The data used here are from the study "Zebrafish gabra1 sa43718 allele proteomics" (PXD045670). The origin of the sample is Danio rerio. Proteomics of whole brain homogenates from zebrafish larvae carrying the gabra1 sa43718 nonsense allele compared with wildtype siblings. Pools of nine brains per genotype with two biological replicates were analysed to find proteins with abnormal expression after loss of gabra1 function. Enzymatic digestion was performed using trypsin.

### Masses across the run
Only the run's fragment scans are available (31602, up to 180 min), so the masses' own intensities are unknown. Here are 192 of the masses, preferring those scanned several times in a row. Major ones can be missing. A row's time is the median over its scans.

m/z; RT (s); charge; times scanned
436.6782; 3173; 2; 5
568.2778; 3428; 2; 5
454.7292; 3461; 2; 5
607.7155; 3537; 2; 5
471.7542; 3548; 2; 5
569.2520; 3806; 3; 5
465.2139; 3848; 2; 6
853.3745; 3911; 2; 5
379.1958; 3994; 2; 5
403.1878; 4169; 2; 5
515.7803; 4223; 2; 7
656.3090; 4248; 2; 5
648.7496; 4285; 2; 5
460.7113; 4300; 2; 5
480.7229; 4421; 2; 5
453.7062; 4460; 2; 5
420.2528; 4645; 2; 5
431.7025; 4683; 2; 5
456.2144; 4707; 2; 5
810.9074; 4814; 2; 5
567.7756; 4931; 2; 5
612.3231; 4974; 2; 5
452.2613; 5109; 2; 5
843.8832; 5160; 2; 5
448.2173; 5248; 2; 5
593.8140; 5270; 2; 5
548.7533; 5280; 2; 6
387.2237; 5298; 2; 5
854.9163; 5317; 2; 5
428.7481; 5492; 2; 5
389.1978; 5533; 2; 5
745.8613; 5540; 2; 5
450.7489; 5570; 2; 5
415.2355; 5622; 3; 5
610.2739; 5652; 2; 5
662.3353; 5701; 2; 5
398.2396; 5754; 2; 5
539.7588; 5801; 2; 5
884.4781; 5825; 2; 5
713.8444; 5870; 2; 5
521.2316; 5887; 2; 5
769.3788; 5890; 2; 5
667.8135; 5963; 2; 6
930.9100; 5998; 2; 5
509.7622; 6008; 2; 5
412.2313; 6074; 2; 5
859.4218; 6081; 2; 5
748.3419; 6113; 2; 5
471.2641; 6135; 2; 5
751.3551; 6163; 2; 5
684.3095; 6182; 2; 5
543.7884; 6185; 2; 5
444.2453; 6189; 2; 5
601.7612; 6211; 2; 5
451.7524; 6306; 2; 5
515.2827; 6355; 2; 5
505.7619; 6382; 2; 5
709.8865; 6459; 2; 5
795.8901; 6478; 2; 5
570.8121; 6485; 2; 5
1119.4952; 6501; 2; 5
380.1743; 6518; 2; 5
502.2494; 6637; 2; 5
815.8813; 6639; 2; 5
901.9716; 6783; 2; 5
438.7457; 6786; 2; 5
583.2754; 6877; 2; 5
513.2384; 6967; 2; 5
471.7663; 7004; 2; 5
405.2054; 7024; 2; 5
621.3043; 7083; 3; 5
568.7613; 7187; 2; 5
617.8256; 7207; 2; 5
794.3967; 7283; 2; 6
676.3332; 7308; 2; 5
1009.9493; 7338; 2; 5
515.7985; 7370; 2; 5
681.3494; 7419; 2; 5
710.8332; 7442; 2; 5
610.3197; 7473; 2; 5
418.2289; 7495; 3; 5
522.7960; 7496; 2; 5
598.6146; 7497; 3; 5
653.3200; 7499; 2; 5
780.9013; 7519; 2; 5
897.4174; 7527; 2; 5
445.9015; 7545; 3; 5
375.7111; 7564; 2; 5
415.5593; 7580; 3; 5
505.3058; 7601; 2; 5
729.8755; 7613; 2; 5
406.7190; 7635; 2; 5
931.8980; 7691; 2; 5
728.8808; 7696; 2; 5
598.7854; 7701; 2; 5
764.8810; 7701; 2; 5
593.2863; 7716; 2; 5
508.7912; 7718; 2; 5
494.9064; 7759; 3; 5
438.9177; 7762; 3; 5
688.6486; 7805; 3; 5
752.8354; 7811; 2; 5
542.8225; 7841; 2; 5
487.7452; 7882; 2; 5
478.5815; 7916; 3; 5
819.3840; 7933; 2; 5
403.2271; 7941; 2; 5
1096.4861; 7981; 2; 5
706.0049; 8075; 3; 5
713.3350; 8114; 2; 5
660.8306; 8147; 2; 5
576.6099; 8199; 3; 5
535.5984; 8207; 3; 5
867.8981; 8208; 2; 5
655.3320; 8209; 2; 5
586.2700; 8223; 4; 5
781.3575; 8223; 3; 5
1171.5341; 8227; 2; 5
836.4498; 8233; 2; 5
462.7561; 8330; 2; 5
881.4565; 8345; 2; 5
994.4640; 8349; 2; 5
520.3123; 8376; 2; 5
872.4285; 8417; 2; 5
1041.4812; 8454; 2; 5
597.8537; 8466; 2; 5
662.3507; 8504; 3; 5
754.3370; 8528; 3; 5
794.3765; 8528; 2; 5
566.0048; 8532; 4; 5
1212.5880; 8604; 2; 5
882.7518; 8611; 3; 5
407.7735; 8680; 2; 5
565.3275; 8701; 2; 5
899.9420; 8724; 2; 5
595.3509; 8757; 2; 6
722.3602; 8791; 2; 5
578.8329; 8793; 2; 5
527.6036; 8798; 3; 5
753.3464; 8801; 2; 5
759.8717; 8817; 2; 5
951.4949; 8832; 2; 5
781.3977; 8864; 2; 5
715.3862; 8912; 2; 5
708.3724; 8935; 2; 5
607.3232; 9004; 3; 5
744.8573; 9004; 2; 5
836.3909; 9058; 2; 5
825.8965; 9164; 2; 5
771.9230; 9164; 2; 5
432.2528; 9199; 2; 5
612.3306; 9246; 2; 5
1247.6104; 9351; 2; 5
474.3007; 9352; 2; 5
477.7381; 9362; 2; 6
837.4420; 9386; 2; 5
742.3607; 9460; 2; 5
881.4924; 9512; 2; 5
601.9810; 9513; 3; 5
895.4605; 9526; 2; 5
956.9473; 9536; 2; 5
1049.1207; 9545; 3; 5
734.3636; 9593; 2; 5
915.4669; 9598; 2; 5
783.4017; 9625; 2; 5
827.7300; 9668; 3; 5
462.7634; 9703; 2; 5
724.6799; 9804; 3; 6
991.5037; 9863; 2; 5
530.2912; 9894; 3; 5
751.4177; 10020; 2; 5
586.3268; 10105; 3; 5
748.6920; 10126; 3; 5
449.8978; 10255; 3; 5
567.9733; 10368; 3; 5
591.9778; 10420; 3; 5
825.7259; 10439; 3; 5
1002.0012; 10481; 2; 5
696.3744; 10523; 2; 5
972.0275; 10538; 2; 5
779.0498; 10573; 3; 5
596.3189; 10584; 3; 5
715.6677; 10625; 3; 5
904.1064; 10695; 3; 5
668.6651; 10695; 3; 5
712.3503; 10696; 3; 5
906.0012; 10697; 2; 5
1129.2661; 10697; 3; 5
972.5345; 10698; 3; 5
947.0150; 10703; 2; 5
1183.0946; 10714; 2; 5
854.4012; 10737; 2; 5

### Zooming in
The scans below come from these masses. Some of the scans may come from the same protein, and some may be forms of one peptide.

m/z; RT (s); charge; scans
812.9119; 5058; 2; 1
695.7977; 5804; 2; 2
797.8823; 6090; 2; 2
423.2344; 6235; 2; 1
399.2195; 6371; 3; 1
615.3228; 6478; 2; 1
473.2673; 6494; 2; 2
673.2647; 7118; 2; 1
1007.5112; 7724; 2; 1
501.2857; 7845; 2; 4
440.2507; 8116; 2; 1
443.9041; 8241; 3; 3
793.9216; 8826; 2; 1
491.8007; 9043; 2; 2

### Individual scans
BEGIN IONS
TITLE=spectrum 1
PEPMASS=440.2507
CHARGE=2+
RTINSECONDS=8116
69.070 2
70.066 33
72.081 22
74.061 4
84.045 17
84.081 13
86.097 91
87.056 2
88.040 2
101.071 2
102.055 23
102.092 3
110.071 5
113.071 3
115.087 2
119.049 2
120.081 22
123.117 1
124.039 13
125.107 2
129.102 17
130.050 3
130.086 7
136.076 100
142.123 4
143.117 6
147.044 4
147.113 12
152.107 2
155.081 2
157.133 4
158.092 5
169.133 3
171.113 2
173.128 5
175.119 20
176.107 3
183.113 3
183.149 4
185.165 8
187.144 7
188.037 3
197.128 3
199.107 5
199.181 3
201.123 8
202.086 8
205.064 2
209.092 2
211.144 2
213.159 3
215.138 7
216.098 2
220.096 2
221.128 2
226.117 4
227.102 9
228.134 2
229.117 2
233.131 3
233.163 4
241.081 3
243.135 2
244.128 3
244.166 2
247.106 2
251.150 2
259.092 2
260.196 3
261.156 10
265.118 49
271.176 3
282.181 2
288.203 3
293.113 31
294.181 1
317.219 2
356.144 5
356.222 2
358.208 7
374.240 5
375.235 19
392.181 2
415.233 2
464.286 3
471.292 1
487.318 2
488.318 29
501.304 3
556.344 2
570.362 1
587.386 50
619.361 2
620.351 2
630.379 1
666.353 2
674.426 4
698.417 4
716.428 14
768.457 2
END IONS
Peak labels:
immonium V 72.08
immonium E-H2O 84.05
immonium L/I 86.10
immonium E 102.06
immonium Y 136.08
y1-NH3 158.09
IS-CO internal 173.13
y1 175.12
IS-H2O internal 183.11
VI-CO internal 185.17
IS internal 201.12
VI internal 213.16
EV internal 229.12
a2 265.12
y2-NH3 271.18
y2 288.20
b2 293.11
y3-NH3 358.21
y3 375.24
b3 392.18
y4-NH3 471.29
y4 488.32
y5-NH3 570.36
y5 587.39
y6-H2O 698.42
y6 716.43
Match: YEVISLR
Estimated confidence: high, 99%

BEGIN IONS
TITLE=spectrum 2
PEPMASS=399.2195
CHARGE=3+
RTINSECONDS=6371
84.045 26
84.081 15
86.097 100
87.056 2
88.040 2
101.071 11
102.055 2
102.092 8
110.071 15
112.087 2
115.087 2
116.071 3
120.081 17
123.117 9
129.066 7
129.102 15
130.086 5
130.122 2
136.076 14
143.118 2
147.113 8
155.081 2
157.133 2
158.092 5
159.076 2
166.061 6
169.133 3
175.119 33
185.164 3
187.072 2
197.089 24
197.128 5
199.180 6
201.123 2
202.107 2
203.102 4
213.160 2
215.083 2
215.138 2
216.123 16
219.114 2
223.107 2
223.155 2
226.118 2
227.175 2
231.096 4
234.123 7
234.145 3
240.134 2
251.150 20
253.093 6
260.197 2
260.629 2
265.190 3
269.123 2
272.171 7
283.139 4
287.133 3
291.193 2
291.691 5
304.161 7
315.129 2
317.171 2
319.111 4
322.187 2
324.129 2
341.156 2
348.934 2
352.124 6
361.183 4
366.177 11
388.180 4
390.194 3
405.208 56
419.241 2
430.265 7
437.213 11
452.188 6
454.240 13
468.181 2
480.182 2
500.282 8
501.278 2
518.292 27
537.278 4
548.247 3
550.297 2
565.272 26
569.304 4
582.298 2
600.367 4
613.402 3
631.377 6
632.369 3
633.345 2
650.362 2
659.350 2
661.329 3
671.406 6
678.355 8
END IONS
Peak labels:
immonium E-H2O 84.05
immonium L/I 86.10
immonium D 88.04
immonium Q 101.07
immonium E 102.06
immonium H 110.07
immonium R-NH3 112.09
y1-NH3 158.09
DA-CO internal 159.08
y1 175.12
DA internal 187.07
LT-H2O internal 197.13
LL-CO internal 199.18
TE-CO internal 203.10
LT internal 215.14
a2 223.16
LL internal 227.18
TE internal 231.10
b2 251.15
HD internal 253.09
b5++ 283.14
y2-NH3 287.13
y2 304.16
DAQ internal 315.13
HDA internal 324.13
b3 366.18
y3-NH3 388.18
y3 405.21
b4 437.21
HDAQ internal 452.19
y4-H2O 500.28
y4 518.29
a5 537.28
b5-NH3 548.25
b5 565.27
y5 631.38
a6 650.36
b6-NH3 661.33
b6 678.36
Match: IHDAQLLTER
Estimated confidence: high, 99%

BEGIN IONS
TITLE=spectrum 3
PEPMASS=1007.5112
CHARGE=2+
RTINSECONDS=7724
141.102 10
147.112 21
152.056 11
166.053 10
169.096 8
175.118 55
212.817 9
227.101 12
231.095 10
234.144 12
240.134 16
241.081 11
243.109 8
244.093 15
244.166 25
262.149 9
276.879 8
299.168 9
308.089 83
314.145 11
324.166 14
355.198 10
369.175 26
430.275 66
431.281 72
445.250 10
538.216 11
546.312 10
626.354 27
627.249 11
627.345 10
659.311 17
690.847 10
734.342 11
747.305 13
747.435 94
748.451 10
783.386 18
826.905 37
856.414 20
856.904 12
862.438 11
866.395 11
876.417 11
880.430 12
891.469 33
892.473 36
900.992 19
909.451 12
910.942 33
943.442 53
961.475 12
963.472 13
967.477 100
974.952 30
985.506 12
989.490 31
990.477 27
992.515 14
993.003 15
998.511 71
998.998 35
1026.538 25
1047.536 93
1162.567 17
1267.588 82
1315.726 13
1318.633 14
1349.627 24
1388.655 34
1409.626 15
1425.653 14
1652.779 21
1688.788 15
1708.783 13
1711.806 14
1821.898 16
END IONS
Peak labels:
b2-H2O 169.10
y1 175.12
GDA internal 244.09
y2 262.15
b6 626.35
y7 747.44
y16-NH3++ 856.41
b9 967.48
p-H2O++ 998.51
p-NH3++ 999.00
y10 1047.54
y11 1162.57
b12 1267.59
y13 1388.66
b14 1425.65
y16-NH3 1711.81
b18-H2O 1821.90
Match: VSVPSRPEDQGDASLTISR
Estimated confidence: fairly high, 90%

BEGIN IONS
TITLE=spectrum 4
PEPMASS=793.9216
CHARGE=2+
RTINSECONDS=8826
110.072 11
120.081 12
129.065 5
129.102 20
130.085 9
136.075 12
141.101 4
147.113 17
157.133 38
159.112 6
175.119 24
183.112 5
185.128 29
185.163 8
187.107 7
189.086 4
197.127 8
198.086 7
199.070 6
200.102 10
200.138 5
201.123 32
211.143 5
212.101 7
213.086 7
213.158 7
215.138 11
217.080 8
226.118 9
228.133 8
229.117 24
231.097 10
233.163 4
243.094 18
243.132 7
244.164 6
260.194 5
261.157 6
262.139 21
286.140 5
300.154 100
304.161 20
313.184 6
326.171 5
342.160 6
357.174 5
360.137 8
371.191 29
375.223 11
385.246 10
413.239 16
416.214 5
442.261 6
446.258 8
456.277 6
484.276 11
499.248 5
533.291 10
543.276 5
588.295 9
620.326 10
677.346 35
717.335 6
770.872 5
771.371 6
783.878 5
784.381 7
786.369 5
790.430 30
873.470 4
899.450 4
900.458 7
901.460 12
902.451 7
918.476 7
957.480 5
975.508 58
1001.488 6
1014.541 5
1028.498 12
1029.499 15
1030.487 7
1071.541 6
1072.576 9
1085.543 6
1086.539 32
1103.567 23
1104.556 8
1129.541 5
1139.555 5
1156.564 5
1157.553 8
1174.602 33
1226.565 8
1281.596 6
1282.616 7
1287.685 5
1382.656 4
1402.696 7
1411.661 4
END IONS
Peak labels:
y1-H2O 129.10
y1-NH3 130.09
y1 147.11
a2 157.13
b2 185.13
AQ internal 200.10
ID-CO internal 201.12
ID internal 229.12
y2 262.14
b3 300.15
LAQ internal 313.18
y3 375.22
a4 385.25
b4 413.24
y4 446.26
a5 456.28
b5 484.28
y5 533.29
y11-H2O++ 543.28
y6 620.33
y7 677.35
y8 790.43
y9-NH3 901.46
y10 975.51
y11-NH3 1086.54
y11 1103.57
y12 1174.60
y13 1287.69
Match: AIDLAQGQLGSSAIDK
Estimated confidence: high, 99%

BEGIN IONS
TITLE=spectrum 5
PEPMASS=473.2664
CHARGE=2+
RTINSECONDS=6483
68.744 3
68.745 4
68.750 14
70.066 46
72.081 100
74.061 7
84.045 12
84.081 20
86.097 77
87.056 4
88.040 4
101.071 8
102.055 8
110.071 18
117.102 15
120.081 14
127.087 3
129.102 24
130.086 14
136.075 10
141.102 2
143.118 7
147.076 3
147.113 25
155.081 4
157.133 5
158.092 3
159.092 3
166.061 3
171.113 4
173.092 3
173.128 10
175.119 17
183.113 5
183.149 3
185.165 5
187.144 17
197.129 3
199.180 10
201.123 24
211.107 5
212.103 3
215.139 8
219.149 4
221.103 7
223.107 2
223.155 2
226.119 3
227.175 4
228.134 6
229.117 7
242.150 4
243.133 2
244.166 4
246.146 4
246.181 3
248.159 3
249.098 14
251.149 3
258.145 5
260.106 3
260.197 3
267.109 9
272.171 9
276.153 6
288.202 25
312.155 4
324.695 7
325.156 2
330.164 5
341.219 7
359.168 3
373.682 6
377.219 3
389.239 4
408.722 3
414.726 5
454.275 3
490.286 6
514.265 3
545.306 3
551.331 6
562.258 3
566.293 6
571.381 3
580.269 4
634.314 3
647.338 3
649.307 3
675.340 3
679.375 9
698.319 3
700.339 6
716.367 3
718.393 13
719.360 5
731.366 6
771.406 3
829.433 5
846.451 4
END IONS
Peak labels:
immonium V 72.08
immonium T 74.06
immonium E-H2O 84.05
immonium K-NH3 84.08
immonium L/I 86.10
immonium D 88.04
immonium Q 101.07
immonium E 102.06
y1-H2O 129.10
y1-NH3 130.09
y1 147.11
b2-NH3 211.11
b2 228.13
y2-H2O 258.15
y2 276.15
DLT-H2O internal 312.16
b3-H2O 325.16
DLT internal 330.16
y3 389.24
y7-H2O++ 414.73
y4 490.29
y6 718.39
y7-NH3 829.43
y7 846.45
Match: VQDLTLEK
Estimated confidence: high, 99%

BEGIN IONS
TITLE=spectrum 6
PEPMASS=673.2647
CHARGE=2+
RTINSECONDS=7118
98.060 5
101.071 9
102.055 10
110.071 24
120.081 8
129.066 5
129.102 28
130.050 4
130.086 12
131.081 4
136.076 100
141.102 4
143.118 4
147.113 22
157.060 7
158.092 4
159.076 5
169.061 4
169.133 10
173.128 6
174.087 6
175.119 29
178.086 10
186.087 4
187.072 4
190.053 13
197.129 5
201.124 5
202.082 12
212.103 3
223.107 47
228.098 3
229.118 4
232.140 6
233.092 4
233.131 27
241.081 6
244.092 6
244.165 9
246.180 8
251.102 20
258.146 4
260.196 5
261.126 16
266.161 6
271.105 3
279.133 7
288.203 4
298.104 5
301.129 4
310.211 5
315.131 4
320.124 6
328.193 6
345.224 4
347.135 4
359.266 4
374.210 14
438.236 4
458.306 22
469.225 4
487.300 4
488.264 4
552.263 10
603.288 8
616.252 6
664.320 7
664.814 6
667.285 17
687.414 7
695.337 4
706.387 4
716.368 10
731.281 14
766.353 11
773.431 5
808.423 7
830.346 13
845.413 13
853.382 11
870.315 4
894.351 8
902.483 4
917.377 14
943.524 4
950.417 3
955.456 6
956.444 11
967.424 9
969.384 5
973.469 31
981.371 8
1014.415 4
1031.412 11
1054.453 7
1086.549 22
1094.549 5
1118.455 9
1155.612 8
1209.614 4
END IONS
Peak labels:
immonium F 120.08
immonium Y 136.08
y1-NH3 158.09
y1 175.12
a2 223.11
b2-H2O 233.09
b2 251.10
b3-H2O 347.14
y3 469.23
y4-CH4SO 552.26
y4 616.25
y5-CH4SO 667.29
y5 731.28
y6-CH4SO 830.35
y6 894.35
y7-CH4SO 917.38
y7 981.37
y9-CH4SO 1118.46
Match: YSNSYDM(+15.99)FM(+15.99)R
Estimated confidence: high, 99%

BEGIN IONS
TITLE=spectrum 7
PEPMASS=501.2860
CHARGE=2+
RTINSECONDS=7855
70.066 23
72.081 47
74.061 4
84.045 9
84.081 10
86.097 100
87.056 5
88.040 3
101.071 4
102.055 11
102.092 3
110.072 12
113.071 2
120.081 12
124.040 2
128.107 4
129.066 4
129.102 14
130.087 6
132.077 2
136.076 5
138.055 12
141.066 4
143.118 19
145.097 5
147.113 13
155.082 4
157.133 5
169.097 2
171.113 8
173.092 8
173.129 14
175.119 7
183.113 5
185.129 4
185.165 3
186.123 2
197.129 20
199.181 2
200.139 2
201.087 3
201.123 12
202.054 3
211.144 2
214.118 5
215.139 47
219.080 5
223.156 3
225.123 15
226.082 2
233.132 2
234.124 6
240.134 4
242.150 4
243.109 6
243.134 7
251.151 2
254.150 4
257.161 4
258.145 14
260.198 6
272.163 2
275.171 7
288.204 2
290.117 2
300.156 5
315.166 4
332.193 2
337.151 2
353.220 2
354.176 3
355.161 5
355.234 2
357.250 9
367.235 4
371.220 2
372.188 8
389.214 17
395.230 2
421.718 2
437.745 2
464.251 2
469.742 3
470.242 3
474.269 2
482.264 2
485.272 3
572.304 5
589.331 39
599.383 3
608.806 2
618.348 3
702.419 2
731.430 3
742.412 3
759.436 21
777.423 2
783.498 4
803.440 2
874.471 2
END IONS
Peak labels:
immonium E-H2O 84.05
immonium K-NH3 84.08
immonium L/I 86.10
immonium N 87.06
immonium Q 101.07
a1 102.06
y1-H2O 129.10
y1-NH3 130.09
LG-CO internal 143.12
y1 147.11
LG internal 171.11
LS-CO internal 173.13
LS-H2O internal 183.11
LS internal 201.12
a2 215.14
b2-H2O 225.12
NQ internal 243.11
b2 243.13
y2-H2O 257.16
y2-NH3 258.15
a3 272.16
y2 275.17
b3 300.16
SLN internal 315.17
y7-H2O++ 371.22
y3-NH3 372.19
y3 389.21
b4-H2O 395.23
b5-H2O 482.26
y4-NH3 485.27
y5-NH3 572.30
y5 589.33
y6 702.42
y7-NH3 742.41
y7 759.44
Match: ELGLSLNQK
Estimated confidence: fairly high, 90%
Close rivals: AM(+15.99)AILEPLK, very low, 5%
The evidence is split between these peptides.

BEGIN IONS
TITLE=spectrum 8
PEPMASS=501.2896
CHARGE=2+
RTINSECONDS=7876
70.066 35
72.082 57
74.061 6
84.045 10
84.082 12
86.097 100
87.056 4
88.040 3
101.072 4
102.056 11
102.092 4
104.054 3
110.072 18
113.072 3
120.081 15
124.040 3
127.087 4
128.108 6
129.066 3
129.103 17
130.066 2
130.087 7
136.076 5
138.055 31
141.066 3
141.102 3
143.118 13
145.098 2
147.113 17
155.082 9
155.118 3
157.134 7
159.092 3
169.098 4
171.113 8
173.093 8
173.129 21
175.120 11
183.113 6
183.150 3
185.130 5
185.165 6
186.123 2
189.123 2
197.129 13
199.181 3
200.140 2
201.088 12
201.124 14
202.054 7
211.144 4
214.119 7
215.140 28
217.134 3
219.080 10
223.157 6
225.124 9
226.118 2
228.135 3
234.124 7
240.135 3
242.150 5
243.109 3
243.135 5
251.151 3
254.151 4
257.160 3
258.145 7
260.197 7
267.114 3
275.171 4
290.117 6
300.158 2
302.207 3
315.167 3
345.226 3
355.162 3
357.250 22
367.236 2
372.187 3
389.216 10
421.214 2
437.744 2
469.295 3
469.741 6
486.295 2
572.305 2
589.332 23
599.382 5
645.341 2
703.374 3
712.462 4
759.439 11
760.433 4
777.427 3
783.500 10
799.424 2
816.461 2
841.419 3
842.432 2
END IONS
Peak labels:
immonium P 70.07
immonium E-H2O 84.05
immonium K-NH3 84.08
immonium L/I 86.10
immonium E 102.06
immonium M 104.05
y1-H2O 129.10
y1-NH3 130.09
y1 147.11
b2-CH4SO 155.08
b2 219.08
b3-CH4SO 226.12
y2 260.20
b3 290.12
y3 357.25
y4 486.30
y5 599.38
y6 712.46
y7 783.50
Match: AM(+15.99)AILEPLK
Estimated confidence: high, 98%

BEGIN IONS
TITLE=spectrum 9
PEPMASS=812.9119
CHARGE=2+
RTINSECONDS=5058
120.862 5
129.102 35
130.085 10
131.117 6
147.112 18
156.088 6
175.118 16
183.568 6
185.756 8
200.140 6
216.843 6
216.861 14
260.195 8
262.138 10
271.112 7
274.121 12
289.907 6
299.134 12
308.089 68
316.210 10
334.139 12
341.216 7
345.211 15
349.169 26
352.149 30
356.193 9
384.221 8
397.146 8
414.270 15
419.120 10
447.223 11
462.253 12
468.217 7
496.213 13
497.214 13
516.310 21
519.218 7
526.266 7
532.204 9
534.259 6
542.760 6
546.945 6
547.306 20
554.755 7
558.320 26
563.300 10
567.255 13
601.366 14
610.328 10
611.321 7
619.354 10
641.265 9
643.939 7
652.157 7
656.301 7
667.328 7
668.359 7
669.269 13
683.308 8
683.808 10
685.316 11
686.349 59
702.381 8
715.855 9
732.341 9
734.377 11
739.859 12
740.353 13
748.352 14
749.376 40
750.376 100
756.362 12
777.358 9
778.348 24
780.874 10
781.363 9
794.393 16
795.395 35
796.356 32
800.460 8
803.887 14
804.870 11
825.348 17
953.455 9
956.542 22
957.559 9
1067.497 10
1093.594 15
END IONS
Peak labels:
y1-H2O 129.10
y1-NH3 130.09
y1 147.11
y2 260.20
b2 274.12
b8-H2O++ 468.22
b4 532.20
y10++ 547.31
y5 558.32
a5 641.27
b5 669.27
b12++ 683.31
b12++ iso1 683.81
b13++ 739.86
y13++ 756.36
y7 800.46
p-H2O++ 803.89
b7 825.35
b8 953.46
y9 956.54
b9 1067.50
y10 1093.59
Match: LC(+57.02)EEHGVKNPSNIK
Estimated confidence: high, 99%

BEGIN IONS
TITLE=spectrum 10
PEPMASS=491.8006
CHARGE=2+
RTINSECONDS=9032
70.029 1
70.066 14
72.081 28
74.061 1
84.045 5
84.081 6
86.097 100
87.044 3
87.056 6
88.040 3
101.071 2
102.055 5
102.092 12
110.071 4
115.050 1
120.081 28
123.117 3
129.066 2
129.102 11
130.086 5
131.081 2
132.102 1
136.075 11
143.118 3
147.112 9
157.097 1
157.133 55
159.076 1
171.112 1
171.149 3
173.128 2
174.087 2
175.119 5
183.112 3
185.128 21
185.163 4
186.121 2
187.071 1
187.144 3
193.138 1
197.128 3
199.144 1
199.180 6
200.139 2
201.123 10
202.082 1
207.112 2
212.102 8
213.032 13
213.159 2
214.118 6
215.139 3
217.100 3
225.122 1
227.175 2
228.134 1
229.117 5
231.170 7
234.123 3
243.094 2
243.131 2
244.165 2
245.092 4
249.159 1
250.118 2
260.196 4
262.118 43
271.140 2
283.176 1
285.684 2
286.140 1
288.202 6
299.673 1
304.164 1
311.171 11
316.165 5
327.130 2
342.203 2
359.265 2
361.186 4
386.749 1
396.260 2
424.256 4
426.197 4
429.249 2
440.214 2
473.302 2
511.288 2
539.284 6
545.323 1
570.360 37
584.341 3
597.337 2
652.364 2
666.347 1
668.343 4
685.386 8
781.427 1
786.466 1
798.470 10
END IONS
Peak labels:
immonium P 70.07
immonium V 72.08
immonium K-NH3 84.08
immonium L/I 86.10
immonium N 87.06
immonium D 88.04
y1-H2O 129.10
y1-NH3 130.09
y1 147.11
a2 157.13
b2 185.13
VL-CO internal 185.16
LL-CO internal 199.18
LD-CO internal 201.12
PN internal 212.10
VL internal 213.16
NV internal 214.12
LL internal 227.18
LD internal 229.12
y2 260.20
y5++ 285.68
PNV internal 311.17
DPN internal 327.13
LLD internal 342.20
y3 359.27
PNVL internal 424.26
DPNV internal 426.20
LDPN internal 440.21
y4 473.30
y5 570.36
y6 685.39
y7 798.47
Match: ALLDPNVLK
Estimated confidence: high, 99%

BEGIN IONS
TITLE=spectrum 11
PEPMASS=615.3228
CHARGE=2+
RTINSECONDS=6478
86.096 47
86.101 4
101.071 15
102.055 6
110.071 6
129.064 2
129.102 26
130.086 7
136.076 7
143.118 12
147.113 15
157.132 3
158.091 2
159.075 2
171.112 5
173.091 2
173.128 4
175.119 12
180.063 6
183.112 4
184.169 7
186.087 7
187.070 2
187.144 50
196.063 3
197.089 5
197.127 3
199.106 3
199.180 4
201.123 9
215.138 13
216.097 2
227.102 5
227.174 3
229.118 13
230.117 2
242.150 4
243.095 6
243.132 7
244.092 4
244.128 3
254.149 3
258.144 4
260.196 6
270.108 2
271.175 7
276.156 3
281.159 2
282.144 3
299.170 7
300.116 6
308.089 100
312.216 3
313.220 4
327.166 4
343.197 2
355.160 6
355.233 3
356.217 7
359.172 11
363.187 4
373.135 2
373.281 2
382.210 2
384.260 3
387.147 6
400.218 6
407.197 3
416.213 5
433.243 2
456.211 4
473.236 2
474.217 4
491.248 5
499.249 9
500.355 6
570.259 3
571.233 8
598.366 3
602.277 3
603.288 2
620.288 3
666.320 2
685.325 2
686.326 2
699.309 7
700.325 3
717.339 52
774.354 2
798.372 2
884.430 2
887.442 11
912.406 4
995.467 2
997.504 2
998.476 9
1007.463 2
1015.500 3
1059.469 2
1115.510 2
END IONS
Peak labels:
immonium L/I 86.10
immonium Q 101.07
immonium E 102.06
y1-H2O 129.10
y1-NH3 130.09
y1 147.11
a2 187.14
b2-H2O 197.13
b2 215.14
y2-H2O 244.13
IQG internal 299.17
b3 343.20
PEQ internal 355.16
y6++ 359.17
y3 363.19
b4-H2O 382.21
b4 400.22
PEQT internal 456.21
y4-H2O 473.24
y4-NH3 474.22
y4 491.25
y9-H2O++ 499.25
PEQTD internal 571.23
y5-H2O 602.28
y5 620.29
y6 717.34
y8 887.44
y9-NH3 998.48
y9 1015.50
Match: TIQGIPEQTDK
Estimated confidence: high, 99%

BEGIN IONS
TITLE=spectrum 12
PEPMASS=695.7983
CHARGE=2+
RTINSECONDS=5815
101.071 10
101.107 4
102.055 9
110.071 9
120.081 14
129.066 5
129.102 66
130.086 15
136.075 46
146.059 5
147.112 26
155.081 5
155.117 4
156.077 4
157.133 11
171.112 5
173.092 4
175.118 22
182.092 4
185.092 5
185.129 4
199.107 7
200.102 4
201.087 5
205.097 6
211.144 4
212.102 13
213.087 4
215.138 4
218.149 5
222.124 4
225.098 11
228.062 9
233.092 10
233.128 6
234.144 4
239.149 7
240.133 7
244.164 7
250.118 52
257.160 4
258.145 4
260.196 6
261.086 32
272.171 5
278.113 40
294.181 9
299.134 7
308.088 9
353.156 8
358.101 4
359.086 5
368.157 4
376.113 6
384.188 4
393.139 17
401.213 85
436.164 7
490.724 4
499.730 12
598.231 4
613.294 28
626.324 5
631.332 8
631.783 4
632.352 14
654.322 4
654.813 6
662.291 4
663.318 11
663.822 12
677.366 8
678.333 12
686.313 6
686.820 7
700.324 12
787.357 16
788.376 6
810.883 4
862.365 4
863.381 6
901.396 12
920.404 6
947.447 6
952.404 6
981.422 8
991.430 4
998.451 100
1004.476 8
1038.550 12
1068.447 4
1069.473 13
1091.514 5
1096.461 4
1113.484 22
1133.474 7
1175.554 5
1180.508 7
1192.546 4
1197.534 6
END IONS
Peak labels:
immonium E 102.06
immonium Y 136.08
y1 175.12
SP internal 185.09
PN internal 212.10
DP internal 213.09
a2 250.12
b2-NH3 261.09
b2 278.11
PNS internal 299.13
b3-NH3 376.11
y3-NH3 384.19
b3 393.14
y3 401.21
y9-H2O++ 490.72
y9++ 499.73
y5 613.29
y6 700.32
y7 787.36
y8 901.40
y9-NH3 981.42
y9 998.45
y10-NH3 1096.46
y10 1113.48
Match: NYDPNSSPDPER
Estimated confidence: high, 99%

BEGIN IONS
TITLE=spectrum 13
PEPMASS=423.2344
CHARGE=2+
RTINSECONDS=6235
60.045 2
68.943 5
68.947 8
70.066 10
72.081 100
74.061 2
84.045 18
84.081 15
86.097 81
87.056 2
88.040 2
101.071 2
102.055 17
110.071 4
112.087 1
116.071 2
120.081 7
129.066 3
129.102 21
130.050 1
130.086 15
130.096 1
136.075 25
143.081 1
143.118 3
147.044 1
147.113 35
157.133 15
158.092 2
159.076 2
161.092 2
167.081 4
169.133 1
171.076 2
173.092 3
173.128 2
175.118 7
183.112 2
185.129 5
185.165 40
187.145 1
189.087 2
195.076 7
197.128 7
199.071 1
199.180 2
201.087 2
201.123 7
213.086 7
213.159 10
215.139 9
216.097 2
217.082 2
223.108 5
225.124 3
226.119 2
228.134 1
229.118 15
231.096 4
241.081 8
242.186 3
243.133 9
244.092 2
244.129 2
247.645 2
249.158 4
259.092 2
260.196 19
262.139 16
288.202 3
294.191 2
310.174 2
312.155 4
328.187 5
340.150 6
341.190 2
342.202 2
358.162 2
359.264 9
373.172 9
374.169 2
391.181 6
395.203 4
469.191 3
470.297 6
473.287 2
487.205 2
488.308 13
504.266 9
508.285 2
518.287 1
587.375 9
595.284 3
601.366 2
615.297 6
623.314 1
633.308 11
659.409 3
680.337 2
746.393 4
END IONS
Peak labels:
immonium V 72.08
immonium E-H2O 84.05
immonium K-NH3 84.08
immonium L/I 86.10
a1 102.06
y1-H2O 129.10
y1-NH3 130.09
y1 147.11
VL-CO internal 185.17
EV-CO internal 201.12
VL internal 213.16
EV internal 229.12
a2 231.10
b2-H2O 241.08
y2-H2O 242.19
b2 259.09
y2 260.20
y5++ 294.19
VEV-H2O internal 310.17
VEV internal 328.19
b3-H2O 340.15
EVL internal 342.20
b3 358.16
y3 359.26
b4-H2O 469.19
y4-H2O 470.30
b4 487.21
y4 488.31
y5 587.38
Match: EEVEVLK
Estimated confidence: medium, 65%

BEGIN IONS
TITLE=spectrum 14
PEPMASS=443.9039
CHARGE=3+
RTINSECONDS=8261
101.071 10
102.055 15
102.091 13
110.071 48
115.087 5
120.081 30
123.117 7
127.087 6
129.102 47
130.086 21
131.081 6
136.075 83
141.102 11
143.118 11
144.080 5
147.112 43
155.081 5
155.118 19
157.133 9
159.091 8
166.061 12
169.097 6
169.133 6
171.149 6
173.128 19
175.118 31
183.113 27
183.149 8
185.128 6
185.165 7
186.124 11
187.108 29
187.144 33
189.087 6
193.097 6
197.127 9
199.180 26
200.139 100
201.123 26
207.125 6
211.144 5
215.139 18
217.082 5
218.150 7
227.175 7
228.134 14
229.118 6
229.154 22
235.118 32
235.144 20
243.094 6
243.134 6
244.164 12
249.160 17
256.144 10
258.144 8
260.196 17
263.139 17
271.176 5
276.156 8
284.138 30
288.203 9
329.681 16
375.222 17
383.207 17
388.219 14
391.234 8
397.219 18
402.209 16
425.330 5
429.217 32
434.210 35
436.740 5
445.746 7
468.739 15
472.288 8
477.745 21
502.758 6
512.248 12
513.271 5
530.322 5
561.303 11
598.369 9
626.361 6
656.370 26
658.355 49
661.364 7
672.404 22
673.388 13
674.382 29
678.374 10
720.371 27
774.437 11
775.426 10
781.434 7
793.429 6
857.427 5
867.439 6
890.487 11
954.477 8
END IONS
Peak labels:
immonium H 110.07
immonium Y 136.08
y1 175.12
a2 235.14
b2 263.14
y7-CH4SO++ 397.22
y7++ 429.22
y8-CH4SO++ 445.75
y8-H2O++ 468.74
y8++ 477.75
y6-CH4SO 656.37
y6 720.37
y7-CH4SO 793.43
y7 857.43
y8-CH4SO 890.49
y8 954.48
Match: VYIPHGLIM(+15.99)DR
Estimated confidence: high, 99%

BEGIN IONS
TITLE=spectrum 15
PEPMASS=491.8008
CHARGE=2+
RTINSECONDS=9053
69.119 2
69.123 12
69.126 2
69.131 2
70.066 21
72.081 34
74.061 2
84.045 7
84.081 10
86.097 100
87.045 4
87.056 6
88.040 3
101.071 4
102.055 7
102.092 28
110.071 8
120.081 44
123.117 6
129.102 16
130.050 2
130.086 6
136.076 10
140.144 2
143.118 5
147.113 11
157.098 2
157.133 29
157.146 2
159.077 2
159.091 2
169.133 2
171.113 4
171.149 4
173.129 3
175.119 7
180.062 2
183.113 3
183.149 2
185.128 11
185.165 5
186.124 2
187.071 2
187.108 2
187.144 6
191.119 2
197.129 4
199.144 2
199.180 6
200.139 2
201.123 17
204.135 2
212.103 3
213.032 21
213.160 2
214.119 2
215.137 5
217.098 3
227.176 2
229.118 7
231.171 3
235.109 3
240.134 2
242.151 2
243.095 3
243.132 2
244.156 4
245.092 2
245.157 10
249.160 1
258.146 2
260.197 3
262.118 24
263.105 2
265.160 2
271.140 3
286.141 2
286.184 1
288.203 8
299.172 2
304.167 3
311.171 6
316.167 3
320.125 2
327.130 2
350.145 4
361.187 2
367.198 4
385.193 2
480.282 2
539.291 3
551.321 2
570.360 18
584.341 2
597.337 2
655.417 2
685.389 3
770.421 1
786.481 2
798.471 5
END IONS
Same precursor as scan 10 and at about the same time. The peaks in common include scan 10's b2, y1, y2, y5, y6 and y7.
Peak labels:
immonium P 70.07
immonium V 72.08
immonium K-NH3 84.08
immonium L/I 86.10
immonium N 87.06
immonium D 88.04
y1-H2O 129.10
y1-NH3 130.09
y1 147.11
a2 157.13
b2 185.13
y2 260.20
PNV internal 311.17
DPN internal 327.13
y5 570.36
y6 685.39
y7 798.47
Match: ALLDPNVLK
Estimated confidence: fairly high, 95%

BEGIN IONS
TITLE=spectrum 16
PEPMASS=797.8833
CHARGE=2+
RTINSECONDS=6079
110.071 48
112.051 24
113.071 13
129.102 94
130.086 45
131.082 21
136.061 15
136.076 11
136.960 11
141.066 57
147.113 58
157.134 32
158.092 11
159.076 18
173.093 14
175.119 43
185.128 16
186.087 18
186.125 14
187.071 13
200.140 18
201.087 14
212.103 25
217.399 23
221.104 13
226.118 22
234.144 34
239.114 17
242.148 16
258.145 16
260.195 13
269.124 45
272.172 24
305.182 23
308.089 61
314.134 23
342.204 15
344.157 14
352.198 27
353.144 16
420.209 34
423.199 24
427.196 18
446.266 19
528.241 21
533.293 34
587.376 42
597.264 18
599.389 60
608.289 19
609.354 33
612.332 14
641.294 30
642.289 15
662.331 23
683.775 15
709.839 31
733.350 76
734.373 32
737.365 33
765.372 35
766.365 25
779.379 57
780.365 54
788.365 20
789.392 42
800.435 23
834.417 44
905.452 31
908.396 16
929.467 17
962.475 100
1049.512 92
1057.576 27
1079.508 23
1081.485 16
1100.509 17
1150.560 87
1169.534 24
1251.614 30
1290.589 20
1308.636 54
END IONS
Peak labels:
y1-H2O 129.10
y1-NH3 130.09
a2 131.08
b2-H2O 141.07
y1 147.11
b2 159.08
y2 234.14
b3-H2O 269.12
y3 305.18
b4 344.16
y4 420.21
b5-H2O 427.20
b6-H2O 528.24
y5 533.29
y6 662.33
y15-H2O++ 709.84
y8 834.42
y9 905.45
y10 962.48
y11 1049.51
y12 1150.56
y13 1251.61
b14 1290.59
y14 1308.64
Match: GTQGTTSGATAELDASK
Estimated confidence: high, 99%

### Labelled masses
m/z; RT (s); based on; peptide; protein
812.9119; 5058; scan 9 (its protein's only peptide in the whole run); LC(+57.02)EEHGVKNPSNIK; hnrnpl2 (rests on one peptide)
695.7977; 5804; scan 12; NYDPNSSPDPER; srp72
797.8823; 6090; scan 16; GTQGTTSGATAELDASK; srp72
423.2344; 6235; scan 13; EEVEVLK (uncertain); tsc22d1, if the peptide is right
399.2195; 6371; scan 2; IHDAQLLTER; dars1
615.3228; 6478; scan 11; TIQGIPEQTDK; srp72
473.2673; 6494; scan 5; VQDLTLEK; dars1
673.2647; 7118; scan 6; YSNSYDM(+15.99)FM(+15.99)R; dars1
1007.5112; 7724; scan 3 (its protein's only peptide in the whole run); VSVPSRPEDQGDASLTISR; vcanb (rests on one peptide)
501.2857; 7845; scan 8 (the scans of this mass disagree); AM(+15.99)AILEPLK; qars1
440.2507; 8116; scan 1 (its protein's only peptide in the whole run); YEVISLR; tnnt3b (rests on one peptide)
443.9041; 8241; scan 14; VYIPHGLIM(+15.99)DR; hprt1
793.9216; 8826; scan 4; AIDLAQGQLGSSAIDK; qars1
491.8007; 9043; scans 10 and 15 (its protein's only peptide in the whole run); ALLDPNVLK; arid1aa (rests on one peptide)

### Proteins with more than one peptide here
- Scans 2, 5 and 6: 3 peptides of Aspartate--tRNA ligase, cytoplasmic (dars1, A0AUR8). These scans cover residues 78-85, 442-451 and 462-471 of its 531 residues.
- Scans 4 and 8: 2 peptides of Glutamine--tRNA ligase (qars1, A0AB13AB14). These scans cover residues 34-49 and 567-575 of its 774 residues.
- Scans 11, 12 and 16: 3 peptides of Signal recognition particle subunit SRP72 (srp72, A0AC58H971). These scans cover residues 97-107, 562-573 and 598-614 of its 670 residues.